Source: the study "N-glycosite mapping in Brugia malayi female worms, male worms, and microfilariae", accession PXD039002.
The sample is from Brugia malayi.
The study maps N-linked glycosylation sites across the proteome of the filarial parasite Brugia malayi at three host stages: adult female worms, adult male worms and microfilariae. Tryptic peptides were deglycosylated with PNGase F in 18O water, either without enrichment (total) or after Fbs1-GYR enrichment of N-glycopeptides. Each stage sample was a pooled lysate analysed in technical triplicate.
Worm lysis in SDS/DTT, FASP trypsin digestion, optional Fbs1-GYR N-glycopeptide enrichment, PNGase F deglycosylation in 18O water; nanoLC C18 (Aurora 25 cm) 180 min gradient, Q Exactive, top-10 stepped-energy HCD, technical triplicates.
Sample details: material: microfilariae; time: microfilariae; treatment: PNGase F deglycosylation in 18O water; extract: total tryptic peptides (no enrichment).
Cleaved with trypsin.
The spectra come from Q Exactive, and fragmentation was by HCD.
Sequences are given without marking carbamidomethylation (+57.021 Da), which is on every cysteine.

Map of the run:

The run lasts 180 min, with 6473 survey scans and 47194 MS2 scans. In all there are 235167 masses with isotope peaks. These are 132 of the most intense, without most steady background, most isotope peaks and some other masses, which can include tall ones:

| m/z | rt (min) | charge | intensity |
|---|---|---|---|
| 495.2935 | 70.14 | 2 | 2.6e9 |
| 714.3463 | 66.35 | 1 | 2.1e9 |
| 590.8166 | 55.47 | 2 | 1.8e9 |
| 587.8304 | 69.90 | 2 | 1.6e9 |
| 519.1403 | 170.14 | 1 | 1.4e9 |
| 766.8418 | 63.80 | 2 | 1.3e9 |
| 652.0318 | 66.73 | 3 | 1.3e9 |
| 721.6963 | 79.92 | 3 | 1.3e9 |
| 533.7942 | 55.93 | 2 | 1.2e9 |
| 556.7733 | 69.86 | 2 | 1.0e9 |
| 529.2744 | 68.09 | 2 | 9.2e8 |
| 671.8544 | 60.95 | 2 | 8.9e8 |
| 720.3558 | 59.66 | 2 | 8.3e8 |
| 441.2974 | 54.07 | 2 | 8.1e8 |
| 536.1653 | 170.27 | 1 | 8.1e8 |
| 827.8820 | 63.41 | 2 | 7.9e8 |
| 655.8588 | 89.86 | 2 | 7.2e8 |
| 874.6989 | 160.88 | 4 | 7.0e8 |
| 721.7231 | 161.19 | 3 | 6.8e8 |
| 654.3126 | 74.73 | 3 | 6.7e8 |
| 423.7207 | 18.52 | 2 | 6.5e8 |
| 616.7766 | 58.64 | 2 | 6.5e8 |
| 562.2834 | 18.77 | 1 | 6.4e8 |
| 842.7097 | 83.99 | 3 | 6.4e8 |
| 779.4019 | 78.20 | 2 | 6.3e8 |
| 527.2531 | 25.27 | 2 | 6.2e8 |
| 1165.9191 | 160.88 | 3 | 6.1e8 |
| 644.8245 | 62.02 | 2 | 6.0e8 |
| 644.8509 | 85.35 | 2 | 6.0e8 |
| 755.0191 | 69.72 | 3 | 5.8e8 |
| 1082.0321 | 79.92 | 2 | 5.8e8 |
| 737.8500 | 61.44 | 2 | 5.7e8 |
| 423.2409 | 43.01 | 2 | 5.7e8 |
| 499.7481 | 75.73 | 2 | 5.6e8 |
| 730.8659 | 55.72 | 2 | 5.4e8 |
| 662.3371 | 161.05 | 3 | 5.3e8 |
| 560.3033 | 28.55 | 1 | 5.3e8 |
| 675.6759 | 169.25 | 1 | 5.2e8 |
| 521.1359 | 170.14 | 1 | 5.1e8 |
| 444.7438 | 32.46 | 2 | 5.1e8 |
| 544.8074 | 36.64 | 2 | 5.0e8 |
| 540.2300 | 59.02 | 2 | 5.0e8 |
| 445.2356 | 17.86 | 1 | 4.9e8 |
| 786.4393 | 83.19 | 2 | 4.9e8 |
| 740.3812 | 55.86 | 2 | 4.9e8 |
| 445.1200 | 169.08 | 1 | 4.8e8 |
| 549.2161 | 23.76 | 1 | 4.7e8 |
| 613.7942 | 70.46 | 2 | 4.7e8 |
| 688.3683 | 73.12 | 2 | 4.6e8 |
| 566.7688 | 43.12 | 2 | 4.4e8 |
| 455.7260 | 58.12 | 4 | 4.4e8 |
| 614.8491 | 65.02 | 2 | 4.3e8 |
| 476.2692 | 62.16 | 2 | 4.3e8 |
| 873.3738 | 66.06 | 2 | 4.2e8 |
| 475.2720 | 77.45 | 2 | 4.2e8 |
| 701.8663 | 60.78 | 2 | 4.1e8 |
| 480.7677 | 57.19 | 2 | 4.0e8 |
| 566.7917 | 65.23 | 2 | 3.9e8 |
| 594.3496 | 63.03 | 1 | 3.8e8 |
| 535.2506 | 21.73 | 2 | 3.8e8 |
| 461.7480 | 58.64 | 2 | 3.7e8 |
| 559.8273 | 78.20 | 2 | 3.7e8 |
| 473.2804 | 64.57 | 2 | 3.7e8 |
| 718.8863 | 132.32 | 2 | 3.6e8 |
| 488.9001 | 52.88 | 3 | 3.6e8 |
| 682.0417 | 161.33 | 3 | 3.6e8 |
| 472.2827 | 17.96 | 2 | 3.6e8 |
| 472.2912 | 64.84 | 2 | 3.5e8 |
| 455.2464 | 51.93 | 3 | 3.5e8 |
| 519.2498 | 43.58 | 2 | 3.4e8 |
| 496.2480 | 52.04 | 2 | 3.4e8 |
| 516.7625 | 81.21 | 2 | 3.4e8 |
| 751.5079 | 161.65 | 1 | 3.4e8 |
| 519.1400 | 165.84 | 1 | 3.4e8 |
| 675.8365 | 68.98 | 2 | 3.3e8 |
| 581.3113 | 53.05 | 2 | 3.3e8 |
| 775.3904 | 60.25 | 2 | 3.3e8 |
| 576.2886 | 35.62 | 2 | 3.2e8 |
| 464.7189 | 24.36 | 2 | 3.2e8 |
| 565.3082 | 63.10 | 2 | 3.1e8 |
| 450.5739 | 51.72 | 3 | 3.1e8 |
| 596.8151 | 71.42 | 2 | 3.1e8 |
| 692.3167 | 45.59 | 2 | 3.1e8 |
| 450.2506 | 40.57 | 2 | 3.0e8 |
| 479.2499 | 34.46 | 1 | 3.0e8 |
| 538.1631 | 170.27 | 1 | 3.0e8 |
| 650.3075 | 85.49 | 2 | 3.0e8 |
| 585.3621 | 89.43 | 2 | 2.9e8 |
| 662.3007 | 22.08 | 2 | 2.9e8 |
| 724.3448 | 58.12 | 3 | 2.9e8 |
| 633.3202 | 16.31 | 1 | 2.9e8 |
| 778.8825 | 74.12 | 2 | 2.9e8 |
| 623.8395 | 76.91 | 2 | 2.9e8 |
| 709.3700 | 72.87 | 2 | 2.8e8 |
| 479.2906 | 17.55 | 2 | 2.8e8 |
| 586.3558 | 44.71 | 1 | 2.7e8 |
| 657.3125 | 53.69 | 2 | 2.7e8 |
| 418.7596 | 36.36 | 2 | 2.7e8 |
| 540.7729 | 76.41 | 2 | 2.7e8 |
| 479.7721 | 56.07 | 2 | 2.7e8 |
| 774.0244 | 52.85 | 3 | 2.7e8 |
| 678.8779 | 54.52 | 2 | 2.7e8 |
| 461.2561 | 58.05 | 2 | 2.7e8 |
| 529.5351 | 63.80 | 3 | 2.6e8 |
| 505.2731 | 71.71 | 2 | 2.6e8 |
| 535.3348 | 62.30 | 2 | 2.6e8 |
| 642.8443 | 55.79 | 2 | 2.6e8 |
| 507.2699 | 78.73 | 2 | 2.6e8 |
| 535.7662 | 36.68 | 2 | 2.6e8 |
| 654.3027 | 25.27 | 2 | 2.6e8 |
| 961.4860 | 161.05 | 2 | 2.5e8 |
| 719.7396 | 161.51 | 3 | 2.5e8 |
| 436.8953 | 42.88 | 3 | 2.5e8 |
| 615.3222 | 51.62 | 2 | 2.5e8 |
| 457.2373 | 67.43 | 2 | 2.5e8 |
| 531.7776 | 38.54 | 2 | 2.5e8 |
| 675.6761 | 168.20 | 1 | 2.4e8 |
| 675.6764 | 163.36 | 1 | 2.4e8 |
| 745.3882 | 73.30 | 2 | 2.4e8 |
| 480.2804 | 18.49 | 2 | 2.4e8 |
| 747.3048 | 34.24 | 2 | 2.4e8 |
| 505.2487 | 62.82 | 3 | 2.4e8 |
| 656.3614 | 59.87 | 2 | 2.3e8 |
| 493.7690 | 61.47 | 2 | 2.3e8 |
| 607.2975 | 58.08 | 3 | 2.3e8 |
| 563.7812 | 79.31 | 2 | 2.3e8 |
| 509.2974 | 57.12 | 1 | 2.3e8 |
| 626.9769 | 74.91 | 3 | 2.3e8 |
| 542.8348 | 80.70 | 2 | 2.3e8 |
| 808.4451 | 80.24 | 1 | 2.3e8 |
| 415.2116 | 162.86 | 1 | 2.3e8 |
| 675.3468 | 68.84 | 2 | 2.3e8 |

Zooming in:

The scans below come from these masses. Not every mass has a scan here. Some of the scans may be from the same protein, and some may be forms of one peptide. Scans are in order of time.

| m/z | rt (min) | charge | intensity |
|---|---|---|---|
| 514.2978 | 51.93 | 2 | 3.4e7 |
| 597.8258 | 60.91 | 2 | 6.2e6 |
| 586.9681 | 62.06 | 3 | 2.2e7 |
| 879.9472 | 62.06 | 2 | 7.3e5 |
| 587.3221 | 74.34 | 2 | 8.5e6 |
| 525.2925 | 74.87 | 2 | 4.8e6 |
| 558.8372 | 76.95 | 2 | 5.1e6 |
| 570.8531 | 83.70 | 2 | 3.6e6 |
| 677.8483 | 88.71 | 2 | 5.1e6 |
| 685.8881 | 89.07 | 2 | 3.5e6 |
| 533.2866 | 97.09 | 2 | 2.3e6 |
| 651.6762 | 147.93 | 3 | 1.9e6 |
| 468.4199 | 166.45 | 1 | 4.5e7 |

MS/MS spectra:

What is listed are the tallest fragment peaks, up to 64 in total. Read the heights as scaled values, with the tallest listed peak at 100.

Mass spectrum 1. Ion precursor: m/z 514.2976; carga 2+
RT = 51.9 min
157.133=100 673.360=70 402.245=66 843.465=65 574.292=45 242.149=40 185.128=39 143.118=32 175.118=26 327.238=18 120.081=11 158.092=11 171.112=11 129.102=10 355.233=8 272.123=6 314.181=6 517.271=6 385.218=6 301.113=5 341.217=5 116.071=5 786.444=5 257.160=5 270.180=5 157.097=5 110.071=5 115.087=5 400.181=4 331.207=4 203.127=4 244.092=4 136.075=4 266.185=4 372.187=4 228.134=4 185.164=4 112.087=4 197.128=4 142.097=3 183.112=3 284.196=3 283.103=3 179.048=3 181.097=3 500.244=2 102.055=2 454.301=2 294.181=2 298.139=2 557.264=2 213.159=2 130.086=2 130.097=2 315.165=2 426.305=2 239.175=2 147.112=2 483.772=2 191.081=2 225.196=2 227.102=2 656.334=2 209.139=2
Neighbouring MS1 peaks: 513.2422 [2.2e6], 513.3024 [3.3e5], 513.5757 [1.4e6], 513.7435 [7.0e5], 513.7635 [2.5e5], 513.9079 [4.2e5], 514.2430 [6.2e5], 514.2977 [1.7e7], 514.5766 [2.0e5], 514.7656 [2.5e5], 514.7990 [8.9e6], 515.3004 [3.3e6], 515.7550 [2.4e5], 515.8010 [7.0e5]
Candidate: AIGIVGDAGVR, near certain
From: V-type proton ATPase proteolipid subunit (Bm6434, A0A0K0JN52)
Ions assigned: 112.087 immonium R-NH3; 129.102 VG-CO internal; 143.118 IG-CO internal; 157.097 VG internal; 157.133 a2; 158.092 y1-NH3; 171.112 IG internal; 175.118 y1; 185.128 b2; 185.164 IV-CO internal; 213.159 IV internal; 228.134 AGV internal; 242.149 b3; 244.092 GDA internal; 257.160 y2-NH3; 270.180 GIV internal; 272.123 VGD internal; 284.196 IGI internal; 301.113 GDAG internal; 314.181 y3-NH3; 327.238 a4; 331.207 y3; 355.233 b4; 385.218 y4-NH3; 402.245 y4; 426.305 a5; 454.301 b5; 500.244 y5-NH3; 517.271 y5; 557.264 y6-NH3; 574.292 y6; 656.334 y7-NH3; 673.360 y7; 786.444 y8; 843.465 y9

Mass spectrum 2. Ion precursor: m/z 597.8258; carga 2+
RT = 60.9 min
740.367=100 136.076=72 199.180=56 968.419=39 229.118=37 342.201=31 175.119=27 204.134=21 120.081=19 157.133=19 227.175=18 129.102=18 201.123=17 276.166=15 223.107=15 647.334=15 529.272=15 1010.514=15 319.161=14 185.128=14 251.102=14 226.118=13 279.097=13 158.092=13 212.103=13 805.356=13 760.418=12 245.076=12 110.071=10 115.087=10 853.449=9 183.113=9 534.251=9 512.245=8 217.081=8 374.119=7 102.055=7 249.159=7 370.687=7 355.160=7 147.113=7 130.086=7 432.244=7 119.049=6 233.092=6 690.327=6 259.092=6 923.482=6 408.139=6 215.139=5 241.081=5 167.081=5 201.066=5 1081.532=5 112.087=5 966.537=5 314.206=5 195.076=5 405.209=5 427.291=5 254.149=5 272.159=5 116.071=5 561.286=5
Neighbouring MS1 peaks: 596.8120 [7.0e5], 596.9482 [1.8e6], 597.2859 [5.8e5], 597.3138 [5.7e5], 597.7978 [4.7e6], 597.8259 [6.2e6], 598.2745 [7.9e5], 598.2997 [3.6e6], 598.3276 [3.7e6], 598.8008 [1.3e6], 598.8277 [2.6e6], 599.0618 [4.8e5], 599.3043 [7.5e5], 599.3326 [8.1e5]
Candidate: LASYLLEETR, very likely
From: BMA-UGGT-1 (Bma-uggt-1, A0A0K0JDM9)
Ions assigned: 102.055 immonium E; 112.087 immonium R-NH3; 136.076 immonium Y; 157.133 a2; 158.092 y1-NH3; 175.119 y1; 185.128 b2; 254.149 b3-H2O; 272.159 b3; 276.166 y2; 405.209 y3; 534.251 y4; 647.334 y5; 760.418 y6; 923.482 y7; 1010.514 y8

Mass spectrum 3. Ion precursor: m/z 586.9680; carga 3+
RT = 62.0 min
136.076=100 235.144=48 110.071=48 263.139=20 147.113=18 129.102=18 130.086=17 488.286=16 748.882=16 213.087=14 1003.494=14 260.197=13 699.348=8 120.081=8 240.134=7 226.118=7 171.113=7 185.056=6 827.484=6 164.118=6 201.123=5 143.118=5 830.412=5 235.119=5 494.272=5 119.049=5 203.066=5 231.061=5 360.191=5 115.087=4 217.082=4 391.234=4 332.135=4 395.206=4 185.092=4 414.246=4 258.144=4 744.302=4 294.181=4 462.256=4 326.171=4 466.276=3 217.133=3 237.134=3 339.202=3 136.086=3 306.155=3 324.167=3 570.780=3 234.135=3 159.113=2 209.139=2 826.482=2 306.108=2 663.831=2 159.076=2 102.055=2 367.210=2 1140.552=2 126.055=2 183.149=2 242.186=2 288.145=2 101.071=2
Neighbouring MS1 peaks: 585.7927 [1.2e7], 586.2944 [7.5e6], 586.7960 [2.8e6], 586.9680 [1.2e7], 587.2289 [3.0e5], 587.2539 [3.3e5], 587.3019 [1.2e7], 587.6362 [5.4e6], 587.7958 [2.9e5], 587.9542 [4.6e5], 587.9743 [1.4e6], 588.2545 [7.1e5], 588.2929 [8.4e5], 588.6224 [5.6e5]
Candidate: VYVASVHPDLSESDLK, near certain
From: BMA-RNP-6, isoform d (bma-rnp-6, A0A1P6C8K5)
Ions assigned: 102.055 immonium E; 110.071 immonium H; 129.102 y1-H2O; 130.086 y1-NH3; 136.076 immonium Y; 143.118 VA-CO internal; 147.113 y1; 159.076 AS internal; 171.113 VA internal; 185.056 SD-H2O internal; 185.092 PD-CO internal; 201.123 LS internal; 203.066 SD internal; 209.139 VH-CO internal; 213.087 PD internal; 217.082 SE internal; 235.119 HP internal; 235.144 a2; 237.134 VH internal; 240.134 VAS-H2O internal; 242.186 y2-H2O; 258.144 VAS internal; 260.197 y2; 263.139 b2; 306.155 SVH-H2O internal; 324.167 SVH internal; 326.171 PDL internal; 395.206 ASVH internal; 462.256 y4; 570.780 y10++; 663.831 y12++; 699.348 y13++; 748.882 y14++; 830.412 y15++; 1003.494 y9; 1140.552 y10

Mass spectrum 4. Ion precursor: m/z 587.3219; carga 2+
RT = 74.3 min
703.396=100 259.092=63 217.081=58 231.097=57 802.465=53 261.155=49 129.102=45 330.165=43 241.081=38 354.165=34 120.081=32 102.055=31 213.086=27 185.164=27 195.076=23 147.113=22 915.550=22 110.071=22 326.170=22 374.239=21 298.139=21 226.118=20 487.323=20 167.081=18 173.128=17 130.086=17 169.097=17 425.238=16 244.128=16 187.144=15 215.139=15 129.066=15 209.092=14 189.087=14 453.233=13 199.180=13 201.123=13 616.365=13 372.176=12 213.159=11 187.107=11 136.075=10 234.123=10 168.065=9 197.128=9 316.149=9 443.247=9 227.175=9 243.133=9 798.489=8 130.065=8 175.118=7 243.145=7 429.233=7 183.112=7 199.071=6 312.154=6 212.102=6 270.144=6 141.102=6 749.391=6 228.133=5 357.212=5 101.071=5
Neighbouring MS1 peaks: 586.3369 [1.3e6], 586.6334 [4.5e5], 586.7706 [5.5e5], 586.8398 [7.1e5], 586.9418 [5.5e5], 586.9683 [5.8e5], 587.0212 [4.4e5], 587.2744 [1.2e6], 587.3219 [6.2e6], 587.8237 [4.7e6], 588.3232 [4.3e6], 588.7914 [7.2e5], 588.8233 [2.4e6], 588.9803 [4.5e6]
Candidate: EEIVSELLNK, near certain
From: BMA-UGGT-1 (Bma-uggt-1, A0A0K0JDM9)
Ions assigned: 102.055 a1; 129.102 y1-H2O; 130.086 y1-NH3; 147.113 y1; 169.097 VS-H2O internal; 185.164 IV-CO internal; 187.107 VS internal; 189.087 SE-CO internal; 199.071 SE-H2O internal; 199.180 LL-CO internal; 213.159 IV internal; 215.139 EI-CO internal; 217.081 SE internal; 227.175 LL internal; 228.133 LN internal; 231.097 a2; 241.081 b2-H2O; 243.133 EI internal; 243.145 y2-H2O; 244.128 y2-NH3; 259.092 b2; 261.155 y2; 298.139 VSE-H2O internal; 312.154 SEL-H2O internal; 316.149 VSE internal; 330.165 SEL internal; 354.165 b3-H2O; 357.212 y3-NH3; 372.176 b3; 374.239 y3; 429.233 EIVS internal; 443.247 SELL internal; 453.233 b4-H2O; 487.323 y4; 616.365 y5; 703.396 y6; 802.465 y7; 915.550 y8

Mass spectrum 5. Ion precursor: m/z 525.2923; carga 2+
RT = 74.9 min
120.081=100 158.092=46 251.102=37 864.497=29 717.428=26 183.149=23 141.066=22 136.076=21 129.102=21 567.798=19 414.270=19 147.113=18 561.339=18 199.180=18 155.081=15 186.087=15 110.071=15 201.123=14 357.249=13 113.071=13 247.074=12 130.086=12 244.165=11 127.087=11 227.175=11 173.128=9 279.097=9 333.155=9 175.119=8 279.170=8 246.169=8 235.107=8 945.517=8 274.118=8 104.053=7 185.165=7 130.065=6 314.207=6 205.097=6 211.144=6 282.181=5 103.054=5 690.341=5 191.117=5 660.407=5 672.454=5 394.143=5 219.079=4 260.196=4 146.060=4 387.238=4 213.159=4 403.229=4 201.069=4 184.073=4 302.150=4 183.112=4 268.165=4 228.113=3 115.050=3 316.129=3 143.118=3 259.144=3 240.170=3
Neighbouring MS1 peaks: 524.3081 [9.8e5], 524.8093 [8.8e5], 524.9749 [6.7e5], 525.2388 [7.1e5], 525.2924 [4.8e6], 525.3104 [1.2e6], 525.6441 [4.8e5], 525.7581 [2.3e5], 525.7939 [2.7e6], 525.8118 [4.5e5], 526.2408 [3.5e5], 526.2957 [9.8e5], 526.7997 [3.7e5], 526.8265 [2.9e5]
Candidate: NAFGVFGPIK, near certain
From: BMA-RNP-6, isoform d (bma-rnp-6, A0A1P6C8K5)
Ions assigned: 120.081 immonium F; 127.087 GP-CO internal; 129.102 y1-H2O; 130.086 y1-NH3; 147.113 y1; 155.081 GP internal; 158.092 a2; 183.149 PI-CO internal; 186.087 b2; 205.097 FG internal; 211.144 PI internal; 260.196 y2; 268.165 GPI internal; 302.150 FGP internal; 316.129 b3-NH3; 333.155 b3; 357.249 y3; 414.270 y4; 561.339 y5; 660.407 y6; 717.428 y7; 864.497 y8

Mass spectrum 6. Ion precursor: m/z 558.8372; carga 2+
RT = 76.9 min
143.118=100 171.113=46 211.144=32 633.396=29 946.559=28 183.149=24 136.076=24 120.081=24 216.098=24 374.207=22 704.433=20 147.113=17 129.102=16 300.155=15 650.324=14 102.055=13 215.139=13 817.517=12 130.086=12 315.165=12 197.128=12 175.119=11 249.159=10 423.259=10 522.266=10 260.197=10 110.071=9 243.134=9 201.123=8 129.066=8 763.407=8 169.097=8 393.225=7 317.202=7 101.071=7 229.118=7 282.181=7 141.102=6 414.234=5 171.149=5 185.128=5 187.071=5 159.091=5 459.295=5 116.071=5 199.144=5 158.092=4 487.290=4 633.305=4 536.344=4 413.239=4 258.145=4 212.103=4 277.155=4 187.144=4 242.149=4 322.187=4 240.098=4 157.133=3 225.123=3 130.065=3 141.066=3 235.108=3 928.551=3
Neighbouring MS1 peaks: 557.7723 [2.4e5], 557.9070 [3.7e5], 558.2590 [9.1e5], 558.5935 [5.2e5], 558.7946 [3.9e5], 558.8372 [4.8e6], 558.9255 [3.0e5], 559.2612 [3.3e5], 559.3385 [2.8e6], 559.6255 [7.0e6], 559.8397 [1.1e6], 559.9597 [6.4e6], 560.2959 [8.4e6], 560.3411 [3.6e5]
Candidate: AVELAPLYLK, near certain
From: Bm9184, isoform f (Bm9184, A0A1I9G0S9)
Ions assigned: 102.055 immonium E; 129.102 y1-H2O; 130.086 y1-NH3; 136.076 immonium Y; 141.102 AP-CO internal; 143.118 a2; 147.113 y1; 157.133 LA-CO internal; 169.097 AP internal; 171.113 b2; 183.149 PL-CO internal; 185.128 LA internal; 201.123 VE-CO internal; 211.144 PL internal; 215.139 EL-CO internal; 225.123 EL-H2O internal; 229.118 VE internal; 243.134 EL internal; 249.159 LY-CO internal; 260.197 y2; 277.155 LY internal; 282.181 LAP internal; 300.155 b3; 317.202 y5++; 374.207 PLY internal; 413.239 b4; 423.259 y3; 487.290 PLYL internal; 536.344 y4; 633.396 y5; 704.433 y6; 817.517 y7; 928.551 y8-H2O; 946.559 y8

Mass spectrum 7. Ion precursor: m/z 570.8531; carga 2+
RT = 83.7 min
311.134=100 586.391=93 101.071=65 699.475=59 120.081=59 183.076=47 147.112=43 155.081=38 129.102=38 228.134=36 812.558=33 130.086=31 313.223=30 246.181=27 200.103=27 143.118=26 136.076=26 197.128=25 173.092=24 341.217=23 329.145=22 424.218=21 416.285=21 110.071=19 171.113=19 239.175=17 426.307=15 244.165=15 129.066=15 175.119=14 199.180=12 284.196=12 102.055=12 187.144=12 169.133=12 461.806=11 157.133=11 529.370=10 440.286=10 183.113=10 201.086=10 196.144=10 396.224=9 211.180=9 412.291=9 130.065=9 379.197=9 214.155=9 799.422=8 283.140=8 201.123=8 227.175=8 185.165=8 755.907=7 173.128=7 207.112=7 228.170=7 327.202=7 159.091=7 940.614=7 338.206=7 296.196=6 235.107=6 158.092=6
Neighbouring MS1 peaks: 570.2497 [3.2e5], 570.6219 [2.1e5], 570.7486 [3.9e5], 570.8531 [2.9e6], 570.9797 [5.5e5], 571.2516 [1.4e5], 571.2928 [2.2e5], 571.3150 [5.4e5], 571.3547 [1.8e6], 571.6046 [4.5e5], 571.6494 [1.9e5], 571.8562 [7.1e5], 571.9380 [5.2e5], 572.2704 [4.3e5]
Candidate: EAQLLGLGLVK, near certain
From: BMA-RNP-6, isoform d (bma-rnp-6, A0A1P6C8K5)
Ions assigned: 101.071 immonium Q; 102.055 a1; 129.102 y1-H2O; 130.086 y1-NH3; 143.118 LG-CO internal; 147.112 y1; 171.113 LG internal; 173.092 a2; 183.076 b2-H2O; 199.180 LL-CO internal; 200.103 AQ internal; 201.086 b2; 227.175 LL internal; 228.134 GLG internal; 228.170 y2-H2O; 246.181 y2; 284.196 LLG internal; 311.134 b3-H2O; 329.145 b3; 341.217 LGLG internal; 416.285 y4; 424.218 b4-H2O; 529.370 y5; 586.391 y6; 699.475 y7; 812.558 y8; 940.614 y9

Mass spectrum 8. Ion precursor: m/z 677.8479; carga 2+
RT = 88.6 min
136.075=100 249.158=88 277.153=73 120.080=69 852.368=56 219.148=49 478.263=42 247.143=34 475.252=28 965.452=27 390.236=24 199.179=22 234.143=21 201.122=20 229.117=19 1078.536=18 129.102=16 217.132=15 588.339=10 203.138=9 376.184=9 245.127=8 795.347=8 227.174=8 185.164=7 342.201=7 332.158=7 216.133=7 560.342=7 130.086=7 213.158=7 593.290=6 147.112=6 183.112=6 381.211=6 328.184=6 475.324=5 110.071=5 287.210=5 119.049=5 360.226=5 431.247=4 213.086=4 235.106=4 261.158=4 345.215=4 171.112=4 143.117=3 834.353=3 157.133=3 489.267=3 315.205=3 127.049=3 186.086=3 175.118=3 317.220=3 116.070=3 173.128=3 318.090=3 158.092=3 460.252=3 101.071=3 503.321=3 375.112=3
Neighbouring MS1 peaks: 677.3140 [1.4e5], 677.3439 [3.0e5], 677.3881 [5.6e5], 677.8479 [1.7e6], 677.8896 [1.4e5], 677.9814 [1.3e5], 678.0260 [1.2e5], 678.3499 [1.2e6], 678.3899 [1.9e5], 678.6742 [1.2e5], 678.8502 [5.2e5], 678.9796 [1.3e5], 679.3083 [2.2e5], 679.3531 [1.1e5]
Candidate: YLLIGSDDPFSK, near certain
From: Bm2843 (Bm2843, A0A0H5RZ49)
Ions assigned: 120.080 immonium F; 129.102 y1-H2O; 130.086 y1-NH3; 136.075 immonium Y; 143.117 IG-CO internal; 147.112 y1; 171.112 IG internal; 199.179 LL-CO internal; 213.086 DP internal; 216.133 y2-H2O; 217.132 PF-CO internal; 227.174 LL internal; 234.143 y2; 235.106 FS internal; 245.127 PF internal; 249.158 a2; 277.153 b2; 318.090 SDD internal; 332.158 PFS internal; 375.112 GSDD internal; 381.211 y3; 390.236 b3; 460.252 y4-H2O; 475.324 a4; 478.263 y4; 503.321 b4; 560.342 b5; 593.290 y5; 795.347 y7; 834.353 y8-H2O; 852.368 y8; 965.452 y9; 1078.536 y10

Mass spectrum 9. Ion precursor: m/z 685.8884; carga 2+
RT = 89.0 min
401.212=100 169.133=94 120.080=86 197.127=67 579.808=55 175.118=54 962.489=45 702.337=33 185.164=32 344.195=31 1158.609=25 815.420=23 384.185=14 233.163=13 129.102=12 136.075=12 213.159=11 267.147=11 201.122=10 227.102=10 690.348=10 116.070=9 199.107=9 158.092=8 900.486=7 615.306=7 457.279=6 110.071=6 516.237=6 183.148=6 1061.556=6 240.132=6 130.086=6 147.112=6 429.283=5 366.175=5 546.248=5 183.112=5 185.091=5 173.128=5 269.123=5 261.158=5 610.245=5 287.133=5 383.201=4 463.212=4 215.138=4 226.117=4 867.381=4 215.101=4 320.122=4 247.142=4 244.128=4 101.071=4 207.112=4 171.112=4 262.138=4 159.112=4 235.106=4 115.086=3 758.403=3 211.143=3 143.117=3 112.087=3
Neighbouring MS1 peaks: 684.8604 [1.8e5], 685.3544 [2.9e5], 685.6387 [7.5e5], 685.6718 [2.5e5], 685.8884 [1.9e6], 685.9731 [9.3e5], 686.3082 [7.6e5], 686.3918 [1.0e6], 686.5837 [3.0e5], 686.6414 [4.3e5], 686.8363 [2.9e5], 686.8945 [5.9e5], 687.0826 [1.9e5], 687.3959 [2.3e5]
Candidate: VIPVFISVDPER, near certain
From: BMA-SCO-1 (bma-sco-1, A0A0H5S400)
Ions assigned: 112.087 immonium R-NH3; 120.080 immonium F; 158.092 y1-NH3; 169.133 PV-CO internal; 173.128 IS-CO internal; 175.118 y1; 183.112 IS-H2O internal; 183.148 IP-CO internal; 185.164 a2; 197.127 PV internal; 199.107 PE-CO internal; 201.122 IS internal; 211.143 IP internal; 213.159 b2; 215.101 VD internal; 227.102 PE internal; 233.163 FI-CO internal; 247.142 VF internal; 261.158 FI internal; 287.133 y2-NH3; 344.195 PVF internal; 383.201 y3-H2O; 384.185 y3-NH3; 401.212 y3; 457.279 IPVF internal; 516.237 y4; 579.808 y10++; 615.306 y5; 702.337 y6; 815.420 y7; 962.489 y8; 1061.556 y9; 1158.609 y10

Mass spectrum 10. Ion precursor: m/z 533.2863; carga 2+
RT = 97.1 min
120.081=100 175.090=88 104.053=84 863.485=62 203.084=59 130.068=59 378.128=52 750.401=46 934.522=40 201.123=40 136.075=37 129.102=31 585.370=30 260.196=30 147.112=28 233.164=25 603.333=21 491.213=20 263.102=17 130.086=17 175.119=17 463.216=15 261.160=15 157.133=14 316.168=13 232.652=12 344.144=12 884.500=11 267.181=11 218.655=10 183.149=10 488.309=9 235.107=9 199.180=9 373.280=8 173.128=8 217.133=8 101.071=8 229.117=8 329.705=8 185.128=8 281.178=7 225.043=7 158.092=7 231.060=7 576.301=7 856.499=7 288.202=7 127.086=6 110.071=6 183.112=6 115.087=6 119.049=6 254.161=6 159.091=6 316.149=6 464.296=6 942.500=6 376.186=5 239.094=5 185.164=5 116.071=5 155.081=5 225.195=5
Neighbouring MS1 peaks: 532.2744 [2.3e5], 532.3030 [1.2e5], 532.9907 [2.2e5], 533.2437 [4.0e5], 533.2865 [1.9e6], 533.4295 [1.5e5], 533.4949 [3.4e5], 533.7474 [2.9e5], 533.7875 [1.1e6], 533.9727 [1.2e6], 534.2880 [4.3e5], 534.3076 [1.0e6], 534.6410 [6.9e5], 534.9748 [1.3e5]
Candidate: MAIFDEVIK, near certain
From: Sulfhydryl oxidase (Bm3841, A0A0H5S433)
Ions assigned: 104.053 immonium M; 120.081 immonium F; 129.102 y1-H2O; 130.086 y1-NH3; 147.112 y1; 157.133 AI-CO internal; 175.090 a2; 185.128 AI internal; 201.123 EV-CO internal; 203.084 b2; 229.117 EV internal; 233.164 IF-CO internal; 235.107 FD-CO internal; 260.196 y2; 261.160 IF internal; 263.102 FD internal; 316.168 b3; 344.144 DEV internal; 376.186 IFD internal; 488.309 y4; 491.213 FDEV internal; 603.333 y5; 750.401 y6; 863.485 y7; 934.522 y8
Probable second peptide in the scan: LPRPPPPEMPLSLR (3+, m/z 533.97): 175.119 y1; 288.202 y2; 464.296 b4; 585.370 y5; 884.500 b8; 942.500 y8

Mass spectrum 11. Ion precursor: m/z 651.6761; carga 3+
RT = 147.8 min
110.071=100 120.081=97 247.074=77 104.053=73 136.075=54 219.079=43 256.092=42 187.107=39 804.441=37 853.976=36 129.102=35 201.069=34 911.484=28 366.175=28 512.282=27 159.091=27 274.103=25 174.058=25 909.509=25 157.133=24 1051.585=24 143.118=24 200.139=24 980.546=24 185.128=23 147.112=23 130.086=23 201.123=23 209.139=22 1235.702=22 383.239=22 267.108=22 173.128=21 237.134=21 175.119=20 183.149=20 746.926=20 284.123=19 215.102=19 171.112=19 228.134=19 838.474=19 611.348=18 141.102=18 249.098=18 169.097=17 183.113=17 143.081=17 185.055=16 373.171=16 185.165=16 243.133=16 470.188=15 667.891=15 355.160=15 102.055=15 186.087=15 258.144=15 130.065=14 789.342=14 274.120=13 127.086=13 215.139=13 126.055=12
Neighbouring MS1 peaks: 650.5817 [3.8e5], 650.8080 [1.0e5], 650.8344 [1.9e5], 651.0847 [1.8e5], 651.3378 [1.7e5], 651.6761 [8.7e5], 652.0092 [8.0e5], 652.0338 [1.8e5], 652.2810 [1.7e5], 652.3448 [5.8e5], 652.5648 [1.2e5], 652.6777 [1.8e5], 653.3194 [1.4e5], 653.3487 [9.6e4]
Candidate: MDVDSAVALAAANLVEHVK, near certain
From: Bm9184, isoform f (Bm9184, A0A1I9G0S9)
Ions assigned: 102.055 immonium E; 104.053 immonium M; 110.071 immonium H; 129.102 y1-H2O; 130.086 y1-NH3; 147.112 y1; 219.079 a2; 247.074 b2; 256.092 DSA-H2O internal; 258.144 SAV internal; 274.103 DSA internal; 366.175 VEH internal; 373.171 VDSA internal; 383.239 y3; 512.282 y4; 611.348 y5; 667.891 y13++; 746.926 y15++; 789.342 b8; 804.441 y16++; 838.474 y7; 853.976 y17++; 909.509 y8; 911.484 y18++; 980.546 y9; 1051.585 y10; 1235.702 y12

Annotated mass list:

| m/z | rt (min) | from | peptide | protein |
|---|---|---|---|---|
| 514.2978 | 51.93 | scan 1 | AIGIVGDAGVR | V-type proton ATPase proteolipid subunit (A0A0K0JN52) |
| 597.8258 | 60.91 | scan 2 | LASYLLEETR | Bma-uggt-1 |
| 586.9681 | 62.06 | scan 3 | VYVASVHPDLSESDLK | bma-rnp-6 |
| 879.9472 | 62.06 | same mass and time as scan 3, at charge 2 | VYVASVHPDLSESDLK | bma-rnp-6 |
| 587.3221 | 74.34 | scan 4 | EEIVSELLNK | Bma-uggt-1 |
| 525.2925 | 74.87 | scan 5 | NAFGVFGPIK | bma-rnp-6 |
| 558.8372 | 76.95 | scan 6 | AVELAPLYLK | Bm9184, isoform f (A0A1I9G0S9) |
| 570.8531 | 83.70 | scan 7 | EAQLLGLGLVK | bma-rnp-6 |
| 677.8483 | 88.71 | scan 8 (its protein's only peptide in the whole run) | YLLIGSDDPFSK | Bm2843 (A0A0H5RZ49) (rests on one peptide) |
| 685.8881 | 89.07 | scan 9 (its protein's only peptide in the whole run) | VIPVFISVDPER | bma-sco-1 (rests on one peptide) |
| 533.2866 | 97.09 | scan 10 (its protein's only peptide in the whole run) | MAIFDEVIK | Sulfhydryl oxidase (A0A0H5S433) (rests on one peptide) |
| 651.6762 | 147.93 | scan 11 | MDVDSAVALAAANLVEHVK | Bm9184, isoform f (A0A1I9G0S9) |
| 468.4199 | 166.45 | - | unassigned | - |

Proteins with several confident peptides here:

- Scans 2 and 4: 2 peptides of BMA-UGGT-1 (Bma-uggt-1, A0A0K0JDM9). These scans cover residues 95-104 and 819-828 of its 1532 residues.
- Scans 3, 5 and 7: 3 peptides of BMA-RNP-6, isoform d (bma-rnp-6, A0A1P6C8K5). These scans cover residues 66-76, 144-153 and 229-244 of its 771 residues.
- Scans 6 and 11: 2 peptides of Bm9184, isoform f (Bm9184, A0A1I9G0S9). These scans cover residues 132-141 and 179-197 of its 582 residues.